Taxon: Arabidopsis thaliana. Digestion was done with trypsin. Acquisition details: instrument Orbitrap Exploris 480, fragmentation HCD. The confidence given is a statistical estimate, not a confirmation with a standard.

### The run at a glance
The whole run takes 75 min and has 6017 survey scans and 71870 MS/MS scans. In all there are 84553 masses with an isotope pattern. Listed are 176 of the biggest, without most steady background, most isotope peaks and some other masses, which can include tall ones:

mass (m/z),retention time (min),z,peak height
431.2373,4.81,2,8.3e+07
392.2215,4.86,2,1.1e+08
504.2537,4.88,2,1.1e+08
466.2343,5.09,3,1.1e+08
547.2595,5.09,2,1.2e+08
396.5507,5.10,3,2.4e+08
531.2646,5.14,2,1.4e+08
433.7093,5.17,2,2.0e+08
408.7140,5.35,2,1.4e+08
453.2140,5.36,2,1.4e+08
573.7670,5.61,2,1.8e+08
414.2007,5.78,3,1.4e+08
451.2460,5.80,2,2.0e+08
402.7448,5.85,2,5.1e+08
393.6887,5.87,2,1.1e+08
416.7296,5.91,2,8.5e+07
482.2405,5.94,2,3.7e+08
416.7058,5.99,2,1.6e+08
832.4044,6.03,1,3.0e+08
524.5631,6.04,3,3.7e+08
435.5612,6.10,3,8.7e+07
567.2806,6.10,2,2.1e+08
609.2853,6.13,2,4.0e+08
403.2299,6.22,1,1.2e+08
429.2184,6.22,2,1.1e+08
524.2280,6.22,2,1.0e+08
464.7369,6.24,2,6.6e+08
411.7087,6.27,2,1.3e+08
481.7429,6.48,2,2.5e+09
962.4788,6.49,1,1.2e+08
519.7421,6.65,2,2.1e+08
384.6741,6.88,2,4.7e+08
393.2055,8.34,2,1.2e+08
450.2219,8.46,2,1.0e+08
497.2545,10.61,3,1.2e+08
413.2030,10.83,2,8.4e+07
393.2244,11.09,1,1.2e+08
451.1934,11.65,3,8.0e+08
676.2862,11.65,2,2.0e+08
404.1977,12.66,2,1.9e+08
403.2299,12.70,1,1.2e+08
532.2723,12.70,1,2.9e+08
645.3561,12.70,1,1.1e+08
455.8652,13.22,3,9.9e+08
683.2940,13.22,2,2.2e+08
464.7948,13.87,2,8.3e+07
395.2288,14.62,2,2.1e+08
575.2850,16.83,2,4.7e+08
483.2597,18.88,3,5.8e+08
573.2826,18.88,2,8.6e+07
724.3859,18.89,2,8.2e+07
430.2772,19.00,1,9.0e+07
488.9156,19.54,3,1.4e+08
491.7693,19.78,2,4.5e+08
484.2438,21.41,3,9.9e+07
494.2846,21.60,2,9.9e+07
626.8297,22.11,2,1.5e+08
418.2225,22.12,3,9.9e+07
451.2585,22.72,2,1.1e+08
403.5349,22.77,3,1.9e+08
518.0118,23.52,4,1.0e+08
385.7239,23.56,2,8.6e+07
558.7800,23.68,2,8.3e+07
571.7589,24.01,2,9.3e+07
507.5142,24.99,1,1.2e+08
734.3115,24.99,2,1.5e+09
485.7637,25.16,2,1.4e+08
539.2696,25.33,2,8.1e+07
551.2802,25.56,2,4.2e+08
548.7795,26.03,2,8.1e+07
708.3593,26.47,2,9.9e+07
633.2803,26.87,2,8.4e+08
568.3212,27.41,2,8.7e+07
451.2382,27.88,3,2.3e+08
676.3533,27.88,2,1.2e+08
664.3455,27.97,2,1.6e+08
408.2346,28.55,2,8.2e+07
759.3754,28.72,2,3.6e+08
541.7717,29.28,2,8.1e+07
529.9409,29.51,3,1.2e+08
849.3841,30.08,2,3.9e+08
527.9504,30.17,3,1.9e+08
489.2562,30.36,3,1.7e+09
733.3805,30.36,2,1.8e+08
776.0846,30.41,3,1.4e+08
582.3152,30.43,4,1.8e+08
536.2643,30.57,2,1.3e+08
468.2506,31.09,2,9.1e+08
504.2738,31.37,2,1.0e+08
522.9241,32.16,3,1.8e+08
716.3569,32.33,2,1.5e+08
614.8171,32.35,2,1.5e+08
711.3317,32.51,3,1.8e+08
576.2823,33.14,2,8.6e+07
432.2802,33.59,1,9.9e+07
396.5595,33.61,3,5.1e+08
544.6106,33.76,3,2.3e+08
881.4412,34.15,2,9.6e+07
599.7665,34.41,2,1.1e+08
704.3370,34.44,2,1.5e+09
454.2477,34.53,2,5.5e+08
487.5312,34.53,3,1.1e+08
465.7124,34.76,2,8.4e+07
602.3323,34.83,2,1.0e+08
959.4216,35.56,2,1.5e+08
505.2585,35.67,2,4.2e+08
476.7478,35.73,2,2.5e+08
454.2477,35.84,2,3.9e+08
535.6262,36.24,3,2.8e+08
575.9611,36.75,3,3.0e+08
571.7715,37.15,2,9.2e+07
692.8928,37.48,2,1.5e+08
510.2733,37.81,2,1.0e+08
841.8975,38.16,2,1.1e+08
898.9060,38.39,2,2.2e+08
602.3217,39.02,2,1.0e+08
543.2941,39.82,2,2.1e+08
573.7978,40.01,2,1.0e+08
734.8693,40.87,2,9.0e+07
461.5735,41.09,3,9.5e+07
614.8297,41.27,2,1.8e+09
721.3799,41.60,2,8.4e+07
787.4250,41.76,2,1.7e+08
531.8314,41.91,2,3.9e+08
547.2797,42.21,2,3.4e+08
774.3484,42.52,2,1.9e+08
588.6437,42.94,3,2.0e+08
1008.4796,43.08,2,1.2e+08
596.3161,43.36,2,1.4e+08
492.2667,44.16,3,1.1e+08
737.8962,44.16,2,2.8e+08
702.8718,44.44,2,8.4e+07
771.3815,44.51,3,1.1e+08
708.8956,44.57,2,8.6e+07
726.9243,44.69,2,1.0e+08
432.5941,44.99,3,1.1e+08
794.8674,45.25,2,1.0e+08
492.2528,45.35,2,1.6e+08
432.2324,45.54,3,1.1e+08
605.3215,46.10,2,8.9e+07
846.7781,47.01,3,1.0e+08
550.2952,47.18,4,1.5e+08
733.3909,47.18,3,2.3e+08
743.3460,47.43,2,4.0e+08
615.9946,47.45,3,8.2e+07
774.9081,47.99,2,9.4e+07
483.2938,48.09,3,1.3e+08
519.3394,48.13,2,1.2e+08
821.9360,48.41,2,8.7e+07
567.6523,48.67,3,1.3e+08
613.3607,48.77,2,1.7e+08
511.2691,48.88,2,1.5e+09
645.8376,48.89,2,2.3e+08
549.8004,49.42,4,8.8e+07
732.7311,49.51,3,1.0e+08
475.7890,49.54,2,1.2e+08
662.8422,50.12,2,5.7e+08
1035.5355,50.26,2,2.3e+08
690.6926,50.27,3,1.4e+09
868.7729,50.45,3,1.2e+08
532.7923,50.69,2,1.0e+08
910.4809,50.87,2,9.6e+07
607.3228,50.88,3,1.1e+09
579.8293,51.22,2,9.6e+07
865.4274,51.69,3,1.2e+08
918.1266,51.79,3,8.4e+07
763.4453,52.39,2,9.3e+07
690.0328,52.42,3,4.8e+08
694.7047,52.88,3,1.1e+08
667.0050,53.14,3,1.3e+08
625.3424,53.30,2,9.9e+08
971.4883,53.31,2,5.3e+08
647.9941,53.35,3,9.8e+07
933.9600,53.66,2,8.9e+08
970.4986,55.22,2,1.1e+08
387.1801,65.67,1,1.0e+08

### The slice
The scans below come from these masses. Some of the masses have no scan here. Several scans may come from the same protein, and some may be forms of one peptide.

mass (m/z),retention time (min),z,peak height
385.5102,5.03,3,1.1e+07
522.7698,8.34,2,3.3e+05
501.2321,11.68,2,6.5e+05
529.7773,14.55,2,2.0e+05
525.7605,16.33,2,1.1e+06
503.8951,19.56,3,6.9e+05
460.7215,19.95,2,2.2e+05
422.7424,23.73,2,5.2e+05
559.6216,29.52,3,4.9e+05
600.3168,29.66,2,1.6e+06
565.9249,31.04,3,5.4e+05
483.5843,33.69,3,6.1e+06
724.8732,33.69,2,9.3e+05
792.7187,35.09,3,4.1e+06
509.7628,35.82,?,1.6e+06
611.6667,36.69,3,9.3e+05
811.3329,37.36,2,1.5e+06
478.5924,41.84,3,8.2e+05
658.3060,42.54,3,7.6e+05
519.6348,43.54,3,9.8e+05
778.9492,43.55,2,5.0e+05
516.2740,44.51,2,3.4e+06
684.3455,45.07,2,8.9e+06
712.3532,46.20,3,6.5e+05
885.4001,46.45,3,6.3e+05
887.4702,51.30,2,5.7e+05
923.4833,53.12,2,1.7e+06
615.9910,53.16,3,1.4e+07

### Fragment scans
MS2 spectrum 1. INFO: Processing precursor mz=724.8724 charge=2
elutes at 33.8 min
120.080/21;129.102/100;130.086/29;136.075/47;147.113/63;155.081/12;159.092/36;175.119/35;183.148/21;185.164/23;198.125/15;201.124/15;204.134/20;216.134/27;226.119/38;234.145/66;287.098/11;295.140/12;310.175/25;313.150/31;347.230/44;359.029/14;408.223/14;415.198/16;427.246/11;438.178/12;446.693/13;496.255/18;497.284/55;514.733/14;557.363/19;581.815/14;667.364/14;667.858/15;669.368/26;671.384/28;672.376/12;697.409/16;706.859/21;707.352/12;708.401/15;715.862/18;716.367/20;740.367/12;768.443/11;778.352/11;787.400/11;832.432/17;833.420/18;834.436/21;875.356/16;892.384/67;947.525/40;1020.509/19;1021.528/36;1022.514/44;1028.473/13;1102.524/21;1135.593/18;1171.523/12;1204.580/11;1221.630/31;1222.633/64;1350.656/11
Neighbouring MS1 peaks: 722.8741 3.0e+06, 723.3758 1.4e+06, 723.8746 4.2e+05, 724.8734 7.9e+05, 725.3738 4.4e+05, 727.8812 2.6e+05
Fragment assignments: y1 +K (147.113), y2 +S (234.145), y3 +L (347.230), y5 +PI (557.363), y8 +FEN (947.525), y10(2+) +SK (581.815), y12(2+) +GN (667.364), b3 +DGN (287.098), b7 (778.352), b8 +N (892.384), b8(2+) (446.693), b10 +PI (1102.524), y1-18 (129.102), y1-17 (130.086), y2-18 (216.134), b8-17 (875.356), b8-17(2+) (438.178), p-18(2+) (715.862), p-17(2+) (716.367), immonium F (120.080)
Best hit: DGNSKFENPILSK - confident, 99%

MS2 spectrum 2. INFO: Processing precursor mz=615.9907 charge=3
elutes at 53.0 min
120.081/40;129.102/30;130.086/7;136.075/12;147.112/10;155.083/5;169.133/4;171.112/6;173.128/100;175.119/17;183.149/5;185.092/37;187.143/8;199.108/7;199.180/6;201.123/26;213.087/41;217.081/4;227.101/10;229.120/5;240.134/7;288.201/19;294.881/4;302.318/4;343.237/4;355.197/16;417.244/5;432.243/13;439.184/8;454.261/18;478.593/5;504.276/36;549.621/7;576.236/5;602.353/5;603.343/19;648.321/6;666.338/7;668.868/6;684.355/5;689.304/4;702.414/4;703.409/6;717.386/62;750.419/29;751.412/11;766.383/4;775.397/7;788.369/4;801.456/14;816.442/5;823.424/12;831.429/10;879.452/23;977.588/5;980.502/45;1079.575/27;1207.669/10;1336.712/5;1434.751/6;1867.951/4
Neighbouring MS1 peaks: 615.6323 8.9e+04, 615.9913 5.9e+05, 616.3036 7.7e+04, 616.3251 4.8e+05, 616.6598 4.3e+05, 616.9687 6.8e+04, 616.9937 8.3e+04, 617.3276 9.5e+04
Fragment assignments: y1 +R (175.119), y2 +L (288.201), y3 +E (417.244), y4 +S (504.276), y5 +V (603.343), y6 +F (750.419), y7 +E (879.452), y8 +T (980.502), y9 +V (1079.575), y10 +K (1207.669), y11 +E (1336.712), y11(2+) (668.868), y12(2+) +P (717.386), y14(2+) +PD (823.424), b2 +SL (201.123), y13-17(2+) (766.383), a2 (173.128), PD-28 internal (185.092), PE-28 internal (199.108), PD internal (213.087), SE internal (217.081), PE internal (227.101), PEK internal (355.197), PDPE internal (439.184), PEKVTE internal (684.355), immonium F (120.081)
Best hit: SLPDPEKVTEFVSELR - confident, 99%

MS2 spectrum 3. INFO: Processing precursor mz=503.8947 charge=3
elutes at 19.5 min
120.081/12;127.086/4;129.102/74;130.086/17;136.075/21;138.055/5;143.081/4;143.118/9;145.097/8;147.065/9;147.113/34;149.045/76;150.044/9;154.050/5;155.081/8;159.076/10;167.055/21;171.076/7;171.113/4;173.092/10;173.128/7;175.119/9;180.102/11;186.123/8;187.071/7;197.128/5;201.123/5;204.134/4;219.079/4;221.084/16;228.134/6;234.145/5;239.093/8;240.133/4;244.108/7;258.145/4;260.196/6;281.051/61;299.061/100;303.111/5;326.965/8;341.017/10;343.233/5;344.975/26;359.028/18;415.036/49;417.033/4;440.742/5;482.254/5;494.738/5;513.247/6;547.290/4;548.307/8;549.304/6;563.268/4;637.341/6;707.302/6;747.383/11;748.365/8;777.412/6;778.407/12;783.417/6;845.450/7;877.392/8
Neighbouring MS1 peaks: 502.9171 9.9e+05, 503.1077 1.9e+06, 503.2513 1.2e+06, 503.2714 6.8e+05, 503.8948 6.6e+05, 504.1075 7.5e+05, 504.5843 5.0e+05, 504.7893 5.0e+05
Fragment assignments: y2 +HM(ox) (303.111), y4 +PI (513.247), a2 (173.092), immonium Y (136.075)
Best hit: EAAM(ox)ATYDKPIHM(ox) - possible, 60%; none of these - possible, 40%

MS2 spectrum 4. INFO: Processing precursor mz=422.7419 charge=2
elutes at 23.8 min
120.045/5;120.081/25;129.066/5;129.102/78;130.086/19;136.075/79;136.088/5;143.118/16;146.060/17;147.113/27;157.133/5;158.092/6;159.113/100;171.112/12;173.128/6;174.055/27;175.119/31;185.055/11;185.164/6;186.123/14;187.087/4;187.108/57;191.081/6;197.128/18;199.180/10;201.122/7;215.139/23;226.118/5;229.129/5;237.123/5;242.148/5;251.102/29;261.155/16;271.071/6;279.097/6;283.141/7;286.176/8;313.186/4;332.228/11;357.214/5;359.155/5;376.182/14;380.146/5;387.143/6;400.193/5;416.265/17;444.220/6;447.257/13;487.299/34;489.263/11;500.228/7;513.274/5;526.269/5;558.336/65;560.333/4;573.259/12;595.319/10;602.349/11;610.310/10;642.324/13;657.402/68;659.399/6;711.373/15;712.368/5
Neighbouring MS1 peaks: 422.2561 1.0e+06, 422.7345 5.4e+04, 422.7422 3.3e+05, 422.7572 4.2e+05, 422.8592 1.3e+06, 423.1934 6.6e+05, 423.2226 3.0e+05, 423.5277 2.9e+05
Fragment assignments: y1 +K (147.113), y2 +N (261.155), y3 +D (376.182), y4 +I (489.263), y5 +L (602.349), y1-18 (129.102), y1-17 (130.086), y3-17 (359.155), a2 (215.139)
Best hit: EILIDNK - probable, 90%

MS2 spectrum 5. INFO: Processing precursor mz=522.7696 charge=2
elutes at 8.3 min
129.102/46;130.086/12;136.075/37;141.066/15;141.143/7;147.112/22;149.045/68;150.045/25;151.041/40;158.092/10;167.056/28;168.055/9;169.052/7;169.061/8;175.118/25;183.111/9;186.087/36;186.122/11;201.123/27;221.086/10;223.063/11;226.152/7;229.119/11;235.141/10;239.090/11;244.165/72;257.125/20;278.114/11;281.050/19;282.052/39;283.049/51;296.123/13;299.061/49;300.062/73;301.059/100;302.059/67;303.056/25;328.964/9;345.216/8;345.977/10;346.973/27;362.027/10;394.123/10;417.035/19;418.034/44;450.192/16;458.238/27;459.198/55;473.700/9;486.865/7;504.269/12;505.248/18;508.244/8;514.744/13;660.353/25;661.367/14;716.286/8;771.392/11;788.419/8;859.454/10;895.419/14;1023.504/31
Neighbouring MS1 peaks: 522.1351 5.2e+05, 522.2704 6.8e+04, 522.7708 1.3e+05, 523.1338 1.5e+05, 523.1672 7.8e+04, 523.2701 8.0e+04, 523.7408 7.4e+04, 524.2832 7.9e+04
Fragment assignments: y1 +K (147.112), y2 +P (244.165), y3 +T (345.216), y6 +SEV (660.353), y7 +Q (788.419), y8 +A (859.454), b2 +AN (186.087), b3 +A (257.125), y1-18 (129.102), y1-17 (130.086), y7-17 (771.392), b2-17 (169.061), a2 (158.092)
Best hit: ANAQSEVTPK - confident, 99%

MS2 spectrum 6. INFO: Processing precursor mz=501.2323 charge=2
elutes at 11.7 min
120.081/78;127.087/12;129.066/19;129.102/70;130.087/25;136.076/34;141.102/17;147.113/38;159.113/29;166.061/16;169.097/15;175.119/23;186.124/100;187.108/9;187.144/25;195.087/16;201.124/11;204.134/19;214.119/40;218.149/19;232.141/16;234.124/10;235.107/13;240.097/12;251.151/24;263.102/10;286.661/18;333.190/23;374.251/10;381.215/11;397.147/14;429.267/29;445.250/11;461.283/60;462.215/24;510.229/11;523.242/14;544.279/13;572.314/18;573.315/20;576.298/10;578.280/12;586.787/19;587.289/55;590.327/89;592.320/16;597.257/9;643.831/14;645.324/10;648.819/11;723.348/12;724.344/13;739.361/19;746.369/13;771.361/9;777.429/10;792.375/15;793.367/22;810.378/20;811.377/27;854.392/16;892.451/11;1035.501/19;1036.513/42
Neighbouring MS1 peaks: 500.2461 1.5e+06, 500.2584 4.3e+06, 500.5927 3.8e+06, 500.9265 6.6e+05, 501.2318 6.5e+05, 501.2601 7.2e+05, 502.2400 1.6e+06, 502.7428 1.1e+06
Fragment assignments: y1 +K (147.113), y2 +G (204.134), y5 +EKD (576.298), y6 +Y (739.361), y7 +D (854.392), b2 +FD (263.102), y1-18 (129.102), y1-17 (130.087), y2-18 (186.124), y2-17 (187.108), a2 (235.107), immonium F (120.081), immonium Y (136.076)
Best hit: FDYEKDGK - confident, 99%
Probable second peptide in the scan: NVIHGSDSVESARK [z=3] - b2 (214.119), y3 (374.251), y4 (461.283), y5 (590.327), b8 (810.378), y10 (1035.501)

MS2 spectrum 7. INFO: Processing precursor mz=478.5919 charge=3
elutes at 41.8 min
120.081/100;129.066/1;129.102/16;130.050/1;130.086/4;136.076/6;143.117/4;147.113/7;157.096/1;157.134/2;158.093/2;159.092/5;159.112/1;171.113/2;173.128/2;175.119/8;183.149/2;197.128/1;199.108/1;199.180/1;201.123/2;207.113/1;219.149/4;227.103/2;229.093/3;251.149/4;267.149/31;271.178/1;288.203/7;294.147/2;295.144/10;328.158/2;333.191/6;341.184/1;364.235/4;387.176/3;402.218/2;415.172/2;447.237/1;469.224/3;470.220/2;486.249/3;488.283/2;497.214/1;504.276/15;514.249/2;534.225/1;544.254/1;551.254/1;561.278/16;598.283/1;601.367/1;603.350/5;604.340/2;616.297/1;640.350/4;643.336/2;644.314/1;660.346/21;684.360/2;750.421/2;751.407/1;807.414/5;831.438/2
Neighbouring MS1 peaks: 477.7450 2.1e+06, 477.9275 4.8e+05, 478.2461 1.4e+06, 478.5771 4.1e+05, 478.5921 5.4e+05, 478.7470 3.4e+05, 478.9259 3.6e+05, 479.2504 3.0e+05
Relative to scan 2, the neutral mass is about 412.20 Da lighter. Shared peaks include that scan's y1, y2, y4, y5 and y6.
Fragment assignments: y1 +R (175.119), y2 +L (288.203), y4 +SE (504.276), y5 +V (603.350), y6 +F (750.421), y10(2+) (604.340), b2 +PE (227.103), b6 (684.360), b7 +F (831.438), y1-17 (158.093), y2-17 (271.178), y11-17(2+) (660.346), a2 (199.108), VT-28 internal (173.128), VT internal (201.123), immonium F (120.081)
Best hit: PEKVTEFVSELR - confident, 99%

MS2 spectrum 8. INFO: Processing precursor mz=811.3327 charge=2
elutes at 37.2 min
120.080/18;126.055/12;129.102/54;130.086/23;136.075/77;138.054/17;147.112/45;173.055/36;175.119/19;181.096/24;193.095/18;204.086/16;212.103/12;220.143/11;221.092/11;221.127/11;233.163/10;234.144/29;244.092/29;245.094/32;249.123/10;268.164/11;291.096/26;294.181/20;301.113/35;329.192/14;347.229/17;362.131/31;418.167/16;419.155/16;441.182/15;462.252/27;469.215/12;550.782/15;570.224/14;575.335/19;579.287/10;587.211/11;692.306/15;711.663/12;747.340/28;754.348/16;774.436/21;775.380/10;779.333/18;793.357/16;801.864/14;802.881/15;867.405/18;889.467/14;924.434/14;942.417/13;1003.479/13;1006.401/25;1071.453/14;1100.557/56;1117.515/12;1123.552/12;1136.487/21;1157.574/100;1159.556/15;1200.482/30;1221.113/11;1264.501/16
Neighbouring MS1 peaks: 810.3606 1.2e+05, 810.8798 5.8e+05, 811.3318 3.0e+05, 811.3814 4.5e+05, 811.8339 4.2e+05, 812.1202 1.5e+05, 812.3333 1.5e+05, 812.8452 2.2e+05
Fragment assignments: y1 +K (147.112), y3 +MM(diox) (441.182), y4 +E (570.224), y7 +SYW (1006.401), b2 +M(ox)P (245.094), y1-18 (129.102), y1-17 (130.086), b2-64 (181.096), b3-64 (294.181), b4-18 (469.215), p-64(2+) (779.333), immonium Y (136.075)
Best hit: M(ox)PLEESYWEMM(diox)K - possible, 50%; M(ox)PLEESYWEM(diox)MK - possible, 40%
These differ only in where the modification sits.

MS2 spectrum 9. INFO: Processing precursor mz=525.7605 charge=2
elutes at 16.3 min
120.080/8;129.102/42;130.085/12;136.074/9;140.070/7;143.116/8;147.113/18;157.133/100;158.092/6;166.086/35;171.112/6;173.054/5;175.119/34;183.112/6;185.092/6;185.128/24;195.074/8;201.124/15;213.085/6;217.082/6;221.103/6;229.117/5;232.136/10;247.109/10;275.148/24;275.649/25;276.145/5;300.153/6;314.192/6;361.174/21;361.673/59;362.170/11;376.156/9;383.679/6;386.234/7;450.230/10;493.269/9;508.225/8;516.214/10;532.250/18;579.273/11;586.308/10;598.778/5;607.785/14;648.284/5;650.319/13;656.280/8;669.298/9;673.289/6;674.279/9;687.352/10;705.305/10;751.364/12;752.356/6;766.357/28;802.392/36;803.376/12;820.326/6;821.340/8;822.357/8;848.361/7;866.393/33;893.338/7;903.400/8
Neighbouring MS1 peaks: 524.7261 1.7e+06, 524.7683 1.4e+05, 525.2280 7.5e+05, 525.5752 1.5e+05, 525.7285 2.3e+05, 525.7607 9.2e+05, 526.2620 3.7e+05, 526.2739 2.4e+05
Fragment assignments: y1 +K (147.113), y4 +GM(ox)V (450.230), y5 +E (579.273), y6 +A (650.319), y7 +T (751.364), y8 +D (866.393), b2 +AI (185.128), b3 +D (300.153), y1-18 (129.102), y1-17 (130.085), y8-64 (802.392), a2 (157.133)
Best hit: AIDTAEGM(ox)VK - confident, 99%

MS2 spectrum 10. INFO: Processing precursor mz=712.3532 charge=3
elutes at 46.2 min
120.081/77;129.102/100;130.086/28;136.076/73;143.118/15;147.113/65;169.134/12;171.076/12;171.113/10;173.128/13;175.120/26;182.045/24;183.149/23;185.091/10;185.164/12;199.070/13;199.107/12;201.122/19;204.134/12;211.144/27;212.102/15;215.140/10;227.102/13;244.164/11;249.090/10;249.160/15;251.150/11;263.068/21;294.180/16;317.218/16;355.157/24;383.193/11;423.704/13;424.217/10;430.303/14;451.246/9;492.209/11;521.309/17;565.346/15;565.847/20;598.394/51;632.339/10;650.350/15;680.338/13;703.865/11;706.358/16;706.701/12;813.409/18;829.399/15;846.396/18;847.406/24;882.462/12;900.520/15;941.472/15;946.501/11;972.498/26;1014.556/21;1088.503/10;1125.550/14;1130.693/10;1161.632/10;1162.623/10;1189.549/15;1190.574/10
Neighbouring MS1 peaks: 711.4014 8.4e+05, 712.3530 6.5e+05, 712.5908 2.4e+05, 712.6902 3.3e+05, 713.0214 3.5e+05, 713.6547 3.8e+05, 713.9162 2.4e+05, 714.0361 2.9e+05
Fragment assignments: y1 +K (147.113), y2 +F (294.180), y3(2+) +I (204.134), y5 +GG (521.309), y6 +E (650.350), y7 +Y (813.409), y8 +Q (941.472), y9 +M(ox) (1088.503), y10 +T (1189.549), b6 (632.339), b8(2+) +NT (424.217), b9 +V (946.501), y1-18 (129.102), y1-17 (130.086), y10-64 (1125.550), p-18(3+) (706.358), immonium F (120.081), immonium Y (136.076)
Best hit: KFADIGNTVTM(ox)QYEGGIFK - confident, 99%

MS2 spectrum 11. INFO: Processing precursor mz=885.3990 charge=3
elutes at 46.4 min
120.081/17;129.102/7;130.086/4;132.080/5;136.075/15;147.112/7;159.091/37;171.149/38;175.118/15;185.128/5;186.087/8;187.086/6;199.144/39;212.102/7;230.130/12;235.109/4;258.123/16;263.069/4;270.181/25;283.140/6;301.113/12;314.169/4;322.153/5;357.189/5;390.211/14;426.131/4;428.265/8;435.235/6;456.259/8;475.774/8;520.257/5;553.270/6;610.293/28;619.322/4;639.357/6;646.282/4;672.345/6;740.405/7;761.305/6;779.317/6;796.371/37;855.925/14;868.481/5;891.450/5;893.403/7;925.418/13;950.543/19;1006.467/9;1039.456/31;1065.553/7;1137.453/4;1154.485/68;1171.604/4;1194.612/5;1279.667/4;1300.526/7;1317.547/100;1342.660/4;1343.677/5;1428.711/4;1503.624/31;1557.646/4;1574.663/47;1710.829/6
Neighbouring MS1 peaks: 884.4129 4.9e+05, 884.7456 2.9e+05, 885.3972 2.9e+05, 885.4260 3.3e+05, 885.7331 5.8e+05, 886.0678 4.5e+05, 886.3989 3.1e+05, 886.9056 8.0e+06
Fragment assignments: y1 +K (147.112), y6 (639.357), y7 +T (740.405), y9 +PL (950.543), y9(2+) (475.774), y10 +D (1065.553), y11 +E (1194.612), y13 +SF (1428.711), y16 +PNA (1710.829), y16(2+) (855.925), y17(2+) +A (891.450), b2 +AN (186.087), b3 +D (301.113), y1-18 (129.102), y1-17 (130.086), immonium F (120.081), immonium Y (136.075)
Best hit: ANDFDM(ox)YAPNASFEDPLTHAQGVK - probable, 90%

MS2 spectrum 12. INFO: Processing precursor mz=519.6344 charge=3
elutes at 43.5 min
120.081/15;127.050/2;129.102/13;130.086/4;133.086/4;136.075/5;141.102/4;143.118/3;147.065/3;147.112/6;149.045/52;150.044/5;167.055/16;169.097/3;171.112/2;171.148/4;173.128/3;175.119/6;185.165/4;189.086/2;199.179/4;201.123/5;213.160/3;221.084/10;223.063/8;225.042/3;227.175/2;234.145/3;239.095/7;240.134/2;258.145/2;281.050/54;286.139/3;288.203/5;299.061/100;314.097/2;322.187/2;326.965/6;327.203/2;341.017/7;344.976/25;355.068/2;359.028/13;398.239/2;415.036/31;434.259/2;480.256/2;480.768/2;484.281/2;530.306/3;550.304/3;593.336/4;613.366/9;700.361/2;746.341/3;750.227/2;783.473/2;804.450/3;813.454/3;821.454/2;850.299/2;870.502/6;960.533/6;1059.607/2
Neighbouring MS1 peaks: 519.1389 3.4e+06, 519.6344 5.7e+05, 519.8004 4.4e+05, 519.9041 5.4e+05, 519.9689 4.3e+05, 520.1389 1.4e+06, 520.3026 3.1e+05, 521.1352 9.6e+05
Fragment assignments: y1 +K (147.112), y7 (804.450), y9 +GV (960.533), y9(2+) (480.768), y10 +V (1059.607), y10(2+) (530.306), b3 +GDI (286.139), y1-18 (129.102), y1-17 (130.086), y2-17 (201.123), a3 (258.145)
Best hit: GDILVVGVTEKDLAK - probable, 90%

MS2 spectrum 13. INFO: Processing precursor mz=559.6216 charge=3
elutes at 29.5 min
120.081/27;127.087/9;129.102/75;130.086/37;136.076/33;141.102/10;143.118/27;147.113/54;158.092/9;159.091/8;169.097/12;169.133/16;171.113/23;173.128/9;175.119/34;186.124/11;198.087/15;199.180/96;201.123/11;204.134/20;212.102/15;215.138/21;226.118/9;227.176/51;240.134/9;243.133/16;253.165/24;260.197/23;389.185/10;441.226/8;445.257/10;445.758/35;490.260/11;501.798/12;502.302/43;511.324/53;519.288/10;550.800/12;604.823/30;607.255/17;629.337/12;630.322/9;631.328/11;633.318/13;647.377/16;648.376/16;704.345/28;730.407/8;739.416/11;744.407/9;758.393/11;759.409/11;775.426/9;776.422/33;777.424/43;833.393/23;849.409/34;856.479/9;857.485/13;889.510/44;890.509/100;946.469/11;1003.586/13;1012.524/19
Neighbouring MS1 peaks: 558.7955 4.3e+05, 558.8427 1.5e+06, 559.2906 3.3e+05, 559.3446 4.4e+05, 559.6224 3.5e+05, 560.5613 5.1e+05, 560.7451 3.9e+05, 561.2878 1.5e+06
Fragment assignments: y1 +K (147.113), y7 (739.416), y10 +GTD (1012.524), y12(2+) +PV (604.823), b2 +AP (169.097), y1-18 (129.102), y1-17 (130.086), y2-17 (201.123), b7-18 (704.345), a2 (141.102), immonium W (159.091)
Best hit: APNWPVGTDGNRPPAK - probable, 90%

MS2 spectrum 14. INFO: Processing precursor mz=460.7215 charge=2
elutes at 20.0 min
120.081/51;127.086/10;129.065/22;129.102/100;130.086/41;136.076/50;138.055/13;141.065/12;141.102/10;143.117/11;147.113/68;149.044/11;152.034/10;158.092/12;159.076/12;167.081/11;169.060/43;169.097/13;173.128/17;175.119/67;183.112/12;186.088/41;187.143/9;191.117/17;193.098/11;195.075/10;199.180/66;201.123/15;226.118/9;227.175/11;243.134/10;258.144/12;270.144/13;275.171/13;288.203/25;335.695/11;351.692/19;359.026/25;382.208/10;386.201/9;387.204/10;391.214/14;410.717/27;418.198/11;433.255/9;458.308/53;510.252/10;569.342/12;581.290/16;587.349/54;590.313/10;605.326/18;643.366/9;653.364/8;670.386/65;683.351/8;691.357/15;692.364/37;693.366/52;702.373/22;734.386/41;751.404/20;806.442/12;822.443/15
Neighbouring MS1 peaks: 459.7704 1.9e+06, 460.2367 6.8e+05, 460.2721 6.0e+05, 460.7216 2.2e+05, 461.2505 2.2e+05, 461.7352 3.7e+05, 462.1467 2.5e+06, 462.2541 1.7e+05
Fragment assignments: no ion series assigned
Best hit: unknown

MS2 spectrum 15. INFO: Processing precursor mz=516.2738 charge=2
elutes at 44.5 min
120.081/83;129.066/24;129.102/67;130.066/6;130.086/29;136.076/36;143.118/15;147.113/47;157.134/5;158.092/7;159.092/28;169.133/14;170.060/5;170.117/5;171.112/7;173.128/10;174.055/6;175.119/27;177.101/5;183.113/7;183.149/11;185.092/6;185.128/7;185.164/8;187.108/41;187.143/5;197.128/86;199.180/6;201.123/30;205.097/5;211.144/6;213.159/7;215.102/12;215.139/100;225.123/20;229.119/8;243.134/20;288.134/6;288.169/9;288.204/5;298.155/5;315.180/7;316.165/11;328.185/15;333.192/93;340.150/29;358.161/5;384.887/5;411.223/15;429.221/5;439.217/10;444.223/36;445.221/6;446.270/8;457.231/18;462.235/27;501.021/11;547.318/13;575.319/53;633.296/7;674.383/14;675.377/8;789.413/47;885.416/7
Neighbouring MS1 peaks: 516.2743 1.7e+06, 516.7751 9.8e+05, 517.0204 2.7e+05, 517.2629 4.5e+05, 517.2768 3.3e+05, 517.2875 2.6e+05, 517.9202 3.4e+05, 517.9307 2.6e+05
Fragment assignments: y1 +K (147.113), y2 +W (333.192), y3 +E (462.235), y4 +I (575.319), y5 +V (674.383), y6 +D (789.413), b2 +EI (243.134), b3 +D (358.161), b4 +V (457.231), y1-18 (129.102), y1-17 (130.086), y2-18 (315.180), y2-17 (316.165), y3-18 (444.223), b2-18 (225.123), b3-18 (340.150), b4-18 (439.217), a2 (215.139), VI-28 internal (185.164), DV-28 internal (187.108), ID-28 internal (201.123), VI internal (213.159), DV internal (215.102), ID internal (229.119), IDV internal (328.185), immonium W (159.092)
Best hit: EIDVIEWK - confident, 99%

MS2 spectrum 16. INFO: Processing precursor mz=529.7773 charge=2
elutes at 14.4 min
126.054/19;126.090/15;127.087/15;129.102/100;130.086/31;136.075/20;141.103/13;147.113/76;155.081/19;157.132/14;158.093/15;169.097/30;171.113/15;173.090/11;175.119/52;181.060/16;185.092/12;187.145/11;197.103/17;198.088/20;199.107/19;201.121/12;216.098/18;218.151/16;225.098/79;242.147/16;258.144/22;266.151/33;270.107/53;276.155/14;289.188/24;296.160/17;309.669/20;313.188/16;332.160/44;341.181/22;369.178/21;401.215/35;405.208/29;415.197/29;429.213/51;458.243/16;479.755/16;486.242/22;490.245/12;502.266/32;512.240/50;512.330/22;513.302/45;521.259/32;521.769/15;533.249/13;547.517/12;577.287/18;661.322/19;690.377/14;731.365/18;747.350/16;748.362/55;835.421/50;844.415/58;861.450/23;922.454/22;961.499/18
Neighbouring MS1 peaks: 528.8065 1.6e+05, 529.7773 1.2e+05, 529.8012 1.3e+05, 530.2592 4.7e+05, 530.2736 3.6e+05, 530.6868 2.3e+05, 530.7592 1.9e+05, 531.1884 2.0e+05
Fragment assignments: y1 +K (147.113), y4 +SNG (405.208), y6 +TA (577.287), y7 +I (690.377), y10 +GDV (961.499), b2 +PG (155.081), b3 +D (270.107), b4 +V (369.178), y1-18 (129.102), y1-17 (130.086), y5-18 (458.243), a2 (127.087), a4 (341.181), p-17(2+) (521.259)
Best hit: PGDVITASNGK - confident, 98%

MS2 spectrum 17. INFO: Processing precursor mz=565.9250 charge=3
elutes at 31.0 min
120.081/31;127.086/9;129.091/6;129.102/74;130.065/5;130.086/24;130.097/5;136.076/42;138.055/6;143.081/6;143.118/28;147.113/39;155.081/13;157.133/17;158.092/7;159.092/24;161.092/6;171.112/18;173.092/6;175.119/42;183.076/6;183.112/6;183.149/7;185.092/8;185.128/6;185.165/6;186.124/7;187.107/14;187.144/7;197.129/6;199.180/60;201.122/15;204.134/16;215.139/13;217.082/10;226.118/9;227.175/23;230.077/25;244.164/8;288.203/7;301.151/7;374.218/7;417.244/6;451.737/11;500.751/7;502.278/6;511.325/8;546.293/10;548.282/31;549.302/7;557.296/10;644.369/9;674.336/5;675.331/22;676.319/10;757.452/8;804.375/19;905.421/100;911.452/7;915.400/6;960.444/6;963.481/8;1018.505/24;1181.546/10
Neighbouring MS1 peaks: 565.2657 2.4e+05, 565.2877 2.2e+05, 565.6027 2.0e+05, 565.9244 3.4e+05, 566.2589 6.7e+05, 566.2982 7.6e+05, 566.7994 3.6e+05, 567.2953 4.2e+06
Fragment assignments: y1 +K (147.113), y11 (1181.546), b3 +GGD (230.077), y1-18 (129.102), y1-17 (130.086), immonium Y (136.076), immonium W (159.092)
Best hit: GGDVWDDGGAYDNVKK - possible, 60%; none of these - possible, 40%

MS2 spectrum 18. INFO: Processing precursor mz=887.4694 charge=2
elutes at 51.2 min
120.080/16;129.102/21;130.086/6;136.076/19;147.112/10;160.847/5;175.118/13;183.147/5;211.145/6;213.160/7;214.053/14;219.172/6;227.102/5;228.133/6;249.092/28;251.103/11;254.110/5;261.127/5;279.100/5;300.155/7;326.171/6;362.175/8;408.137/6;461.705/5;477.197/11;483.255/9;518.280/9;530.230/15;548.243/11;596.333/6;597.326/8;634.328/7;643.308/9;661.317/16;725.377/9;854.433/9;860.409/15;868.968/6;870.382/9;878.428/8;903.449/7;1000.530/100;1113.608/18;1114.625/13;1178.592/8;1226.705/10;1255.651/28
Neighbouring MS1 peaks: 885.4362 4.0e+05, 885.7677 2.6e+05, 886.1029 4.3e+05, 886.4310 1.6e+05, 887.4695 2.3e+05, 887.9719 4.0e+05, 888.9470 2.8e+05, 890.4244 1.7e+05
Fragment assignments: y1 +K (147.112), y4 +LEE (518.280), y9 (1000.530), y10 +I (1113.608), y11 +L (1226.705), b2 +TM(ox) (249.092), b3 +L (362.175), b4 +D (477.197), b5 +A (548.243), b6 +L (661.317), y1-18 (129.102), y1-17 (130.086), b5-18 (530.230), b6-64 (597.326), b6-18 (643.308), IP-28 internal (183.147), IP internal (211.145), VL internal (213.160), QV internal (228.133), M(ox)L internal (261.127), LDA internal (300.155), PASQV internal (483.255)
Best hit: TM(ox)LDALIPASQVLEEK - confident, 99%

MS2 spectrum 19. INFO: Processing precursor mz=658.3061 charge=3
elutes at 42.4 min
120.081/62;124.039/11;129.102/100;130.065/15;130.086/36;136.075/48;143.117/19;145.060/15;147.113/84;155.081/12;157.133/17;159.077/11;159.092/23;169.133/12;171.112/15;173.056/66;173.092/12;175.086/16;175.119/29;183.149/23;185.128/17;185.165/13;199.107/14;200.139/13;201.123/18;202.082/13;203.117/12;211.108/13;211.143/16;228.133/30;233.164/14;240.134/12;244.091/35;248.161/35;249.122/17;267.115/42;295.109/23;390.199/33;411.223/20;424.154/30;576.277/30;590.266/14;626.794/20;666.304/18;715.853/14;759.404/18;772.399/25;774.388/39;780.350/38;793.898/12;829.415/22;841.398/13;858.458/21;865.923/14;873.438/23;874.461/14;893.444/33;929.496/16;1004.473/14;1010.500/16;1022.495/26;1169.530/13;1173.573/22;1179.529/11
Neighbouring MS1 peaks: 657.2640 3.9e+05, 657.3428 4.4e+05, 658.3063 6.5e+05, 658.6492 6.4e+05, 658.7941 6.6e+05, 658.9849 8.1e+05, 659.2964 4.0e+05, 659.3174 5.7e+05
Fragment assignments: y1 +K (147.113), y3 +NE (390.199), y4 +W (576.277), y6 +PV (772.399), y7 +G (829.415), y13(2+) (780.350), b2 +VQ (228.133), y1-18 (129.102), y1-17 (130.086), b2-17 (211.108), a2 (200.139), immonium W (159.092)
Best hit: VQWM(ox)HIDM(ox)AGPVWNEK - probable, 90%

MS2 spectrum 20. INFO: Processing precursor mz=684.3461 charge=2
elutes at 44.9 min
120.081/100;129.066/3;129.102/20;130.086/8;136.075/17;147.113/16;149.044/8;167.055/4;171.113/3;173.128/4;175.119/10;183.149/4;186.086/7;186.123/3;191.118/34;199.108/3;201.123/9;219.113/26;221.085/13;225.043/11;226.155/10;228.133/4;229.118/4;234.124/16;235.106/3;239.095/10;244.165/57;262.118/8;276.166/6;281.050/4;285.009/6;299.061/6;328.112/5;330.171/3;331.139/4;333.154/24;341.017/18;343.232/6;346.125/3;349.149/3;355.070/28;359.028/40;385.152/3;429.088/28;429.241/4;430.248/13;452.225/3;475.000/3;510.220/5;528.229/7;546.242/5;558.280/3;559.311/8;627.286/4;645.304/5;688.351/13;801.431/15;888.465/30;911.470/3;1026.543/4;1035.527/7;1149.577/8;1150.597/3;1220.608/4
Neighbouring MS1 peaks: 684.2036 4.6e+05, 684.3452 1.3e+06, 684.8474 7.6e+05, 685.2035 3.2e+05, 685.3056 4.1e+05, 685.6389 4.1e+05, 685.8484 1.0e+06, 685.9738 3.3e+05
Fragment assignments: y1 +K (147.113), y2 +P (244.165), y3 +V (343.232), y5 +SE (559.311), y6 +E (688.351), y7 +I (801.431), y8 +S (888.465), y9 +F (1035.527), y10 +N (1149.577), y11 +A (1220.608), b2 +FA (219.113), b3 +N (333.154), y1-18 (129.102), y1-17 (130.086), y2-18 (226.155), a2 (191.118), SI-28 internal (173.128), AN internal (186.086), SI internal (201.123), EV internal (229.118), NF-28 internal (234.124), FS internal (235.106), NF internal (262.118), ESE-18 internal (328.112), NFS-18 internal (331.139), ESE internal (346.125), NFS internal (349.149), immonium F (120.081)
Best hit: FANFSIESEVPK - confident, 99%

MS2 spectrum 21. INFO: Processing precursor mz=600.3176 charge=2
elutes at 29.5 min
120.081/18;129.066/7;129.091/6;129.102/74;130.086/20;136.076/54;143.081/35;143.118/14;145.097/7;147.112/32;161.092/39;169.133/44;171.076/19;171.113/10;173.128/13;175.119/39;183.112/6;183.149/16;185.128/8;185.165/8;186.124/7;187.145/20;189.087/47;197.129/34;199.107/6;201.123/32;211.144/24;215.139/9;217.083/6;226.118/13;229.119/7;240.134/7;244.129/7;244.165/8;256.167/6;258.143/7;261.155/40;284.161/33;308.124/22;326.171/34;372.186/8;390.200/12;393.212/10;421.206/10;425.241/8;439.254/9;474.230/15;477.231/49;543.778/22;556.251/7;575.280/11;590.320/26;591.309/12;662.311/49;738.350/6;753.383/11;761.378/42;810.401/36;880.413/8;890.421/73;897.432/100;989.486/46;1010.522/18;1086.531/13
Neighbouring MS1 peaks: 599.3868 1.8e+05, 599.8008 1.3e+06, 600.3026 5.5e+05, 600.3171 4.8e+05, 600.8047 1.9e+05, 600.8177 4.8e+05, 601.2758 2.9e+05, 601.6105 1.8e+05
Fragment assignments: y1 +R (175.119), y4 +PSD (474.230), y5 +T (575.280), y6 +S (662.311), y7 +V (761.378), y8 +E (890.421), y9 +V (989.486), y10 +P (1086.531), y10(2+) (543.778), b2 +IP (211.144), b4 +VE (439.254), y7-18(2+) (372.186), a2 (183.149), p-18(2+) (591.309), PVE internal (326.171), PVEV internal (425.241)
Best hit: IPVEVSTPSDR - confident, 99%
Probable second peptide in the scan: STISGYISENK [z=2] - y1 (147.112), b2 (189.087), y2 (261.155), y3 (390.200), y4 (477.231), y7 (810.401), y8 (897.432)

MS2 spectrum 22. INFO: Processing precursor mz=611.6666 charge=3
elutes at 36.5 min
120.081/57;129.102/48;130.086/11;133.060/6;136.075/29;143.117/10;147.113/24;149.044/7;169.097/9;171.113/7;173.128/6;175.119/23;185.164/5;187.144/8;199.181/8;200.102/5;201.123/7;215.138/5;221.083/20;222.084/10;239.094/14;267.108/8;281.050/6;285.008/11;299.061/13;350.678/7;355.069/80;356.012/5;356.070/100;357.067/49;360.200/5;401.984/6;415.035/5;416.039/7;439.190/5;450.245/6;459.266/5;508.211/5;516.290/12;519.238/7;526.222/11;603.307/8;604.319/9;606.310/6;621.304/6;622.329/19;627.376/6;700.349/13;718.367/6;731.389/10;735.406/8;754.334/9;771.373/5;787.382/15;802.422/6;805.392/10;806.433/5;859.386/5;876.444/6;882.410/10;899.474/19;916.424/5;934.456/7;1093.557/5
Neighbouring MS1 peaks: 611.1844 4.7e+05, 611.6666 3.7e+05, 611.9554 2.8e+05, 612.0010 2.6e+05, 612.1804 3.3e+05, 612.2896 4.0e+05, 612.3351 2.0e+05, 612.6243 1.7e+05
Fragment assignments: y1 +K (147.113), y4 +ENE (519.238), y6 +LV (731.389), y7 +A (802.422), y8 +P (899.474), y8(2+) (450.245), b6 (622.329), b7 +I (735.406), b8 +A (806.433), b10(2+) +QP (516.290), y1-18 (129.102), y1-17 (130.086), b6-18 (604.319)
Best hit: VHNASLIAQPALVENEK - probable, 90%

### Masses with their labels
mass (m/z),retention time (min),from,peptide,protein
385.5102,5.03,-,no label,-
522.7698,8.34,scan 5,ANAQSEVTPK,Glutamate decarboxylase (A0A7G2ER20)
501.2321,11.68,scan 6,FDYEKDGK,JAL35 (or a close relative)
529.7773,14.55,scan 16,PGDVITASNGK,LAP1 (or a close relative)
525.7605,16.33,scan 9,AIDTAEGM(ox)VK,LPD2
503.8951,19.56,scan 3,EAAM(ox)ATYDKPIHM(ox) (uncertain),"LPD2, if the peptide is right"
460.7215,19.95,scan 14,no label,-
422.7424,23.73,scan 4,EILIDNK,MUK11.15
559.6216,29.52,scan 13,APNWPVGTDGNRPPAK,Glutamate decarboxylase (A0A7G2ER20)
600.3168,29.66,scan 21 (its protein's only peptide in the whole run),IPVEVSTPSDR,FDC2 (rests on one peptide)
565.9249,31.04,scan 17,GGDVWDDGGAYDNVKK (uncertain),"JAL35, if the peptide is right"
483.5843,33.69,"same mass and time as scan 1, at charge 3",DGNSKFENPILSK,LAP1
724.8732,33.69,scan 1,DGNSKFENPILSK,LAP1
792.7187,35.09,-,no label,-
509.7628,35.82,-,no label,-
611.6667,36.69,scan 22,VHNASLIAQPALVENEK,RPN9A
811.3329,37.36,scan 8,M(ox)PLEESYWEMM(diox)K (site uncertain),LAP1
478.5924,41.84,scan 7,PEKVTEFVSELR,GSTU19
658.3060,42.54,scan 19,VQWM(ox)HIDM(ox)AGPVWNEK,LAP1
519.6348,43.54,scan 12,GDILVVGVTEKDLAK,LAP1
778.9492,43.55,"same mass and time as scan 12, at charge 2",GDILVVGVTEKDLAK,LAP1
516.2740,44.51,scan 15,EIDVIEWK,LAP1
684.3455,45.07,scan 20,FANFSIESEVPK,GSTU19
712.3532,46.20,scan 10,KFADIGNTVTM(ox)QYEGGIFK,PYRE-F
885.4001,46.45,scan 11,ANDFDM(ox)YAPNASFEDPLTHAQGVK,MUK11.15
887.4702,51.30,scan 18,TM(ox)LDALIPASQVLEEK,Glutamate decarboxylase (A0A7G2ER20)
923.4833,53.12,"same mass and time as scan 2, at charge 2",SLPDPEKVTEFVSELR,GSTU19
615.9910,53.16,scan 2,SLPDPEKVTEFVSELR,GSTU19

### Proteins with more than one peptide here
- Scans 1, 8, 12, 15, 16 and 19: 6 peptides of Leucine aminopeptidase 1 (LAP1, P30184). These scans cover residues 24-59, 355-365, 441-452 and 483-498 of its 520 residues. 1 of the peptides could also come from a close relative.
- Scans 2, 7 and 20: 3 peptides of Glutathione S-transferase U19 (GSTU19, Q9ZRW8). These scans cover residues 170-181 and 198-213 of its 219 residues.
- Scans 4 and 11: 2 peptides of Nuclear transport factor 2 (NTF2) family protein (MUK11.15, Q9FMC7). These scans cover residues 39-62 and 96-102 of its 178 residues.
- Scans 5, 13 and 18: 3 peptides of Glutamate decarboxylase (AT9943_LOCUS11328, A0A7G2ER20). These scans cover residues 355-370, 490-499 and 524-539 of its 1102 residues.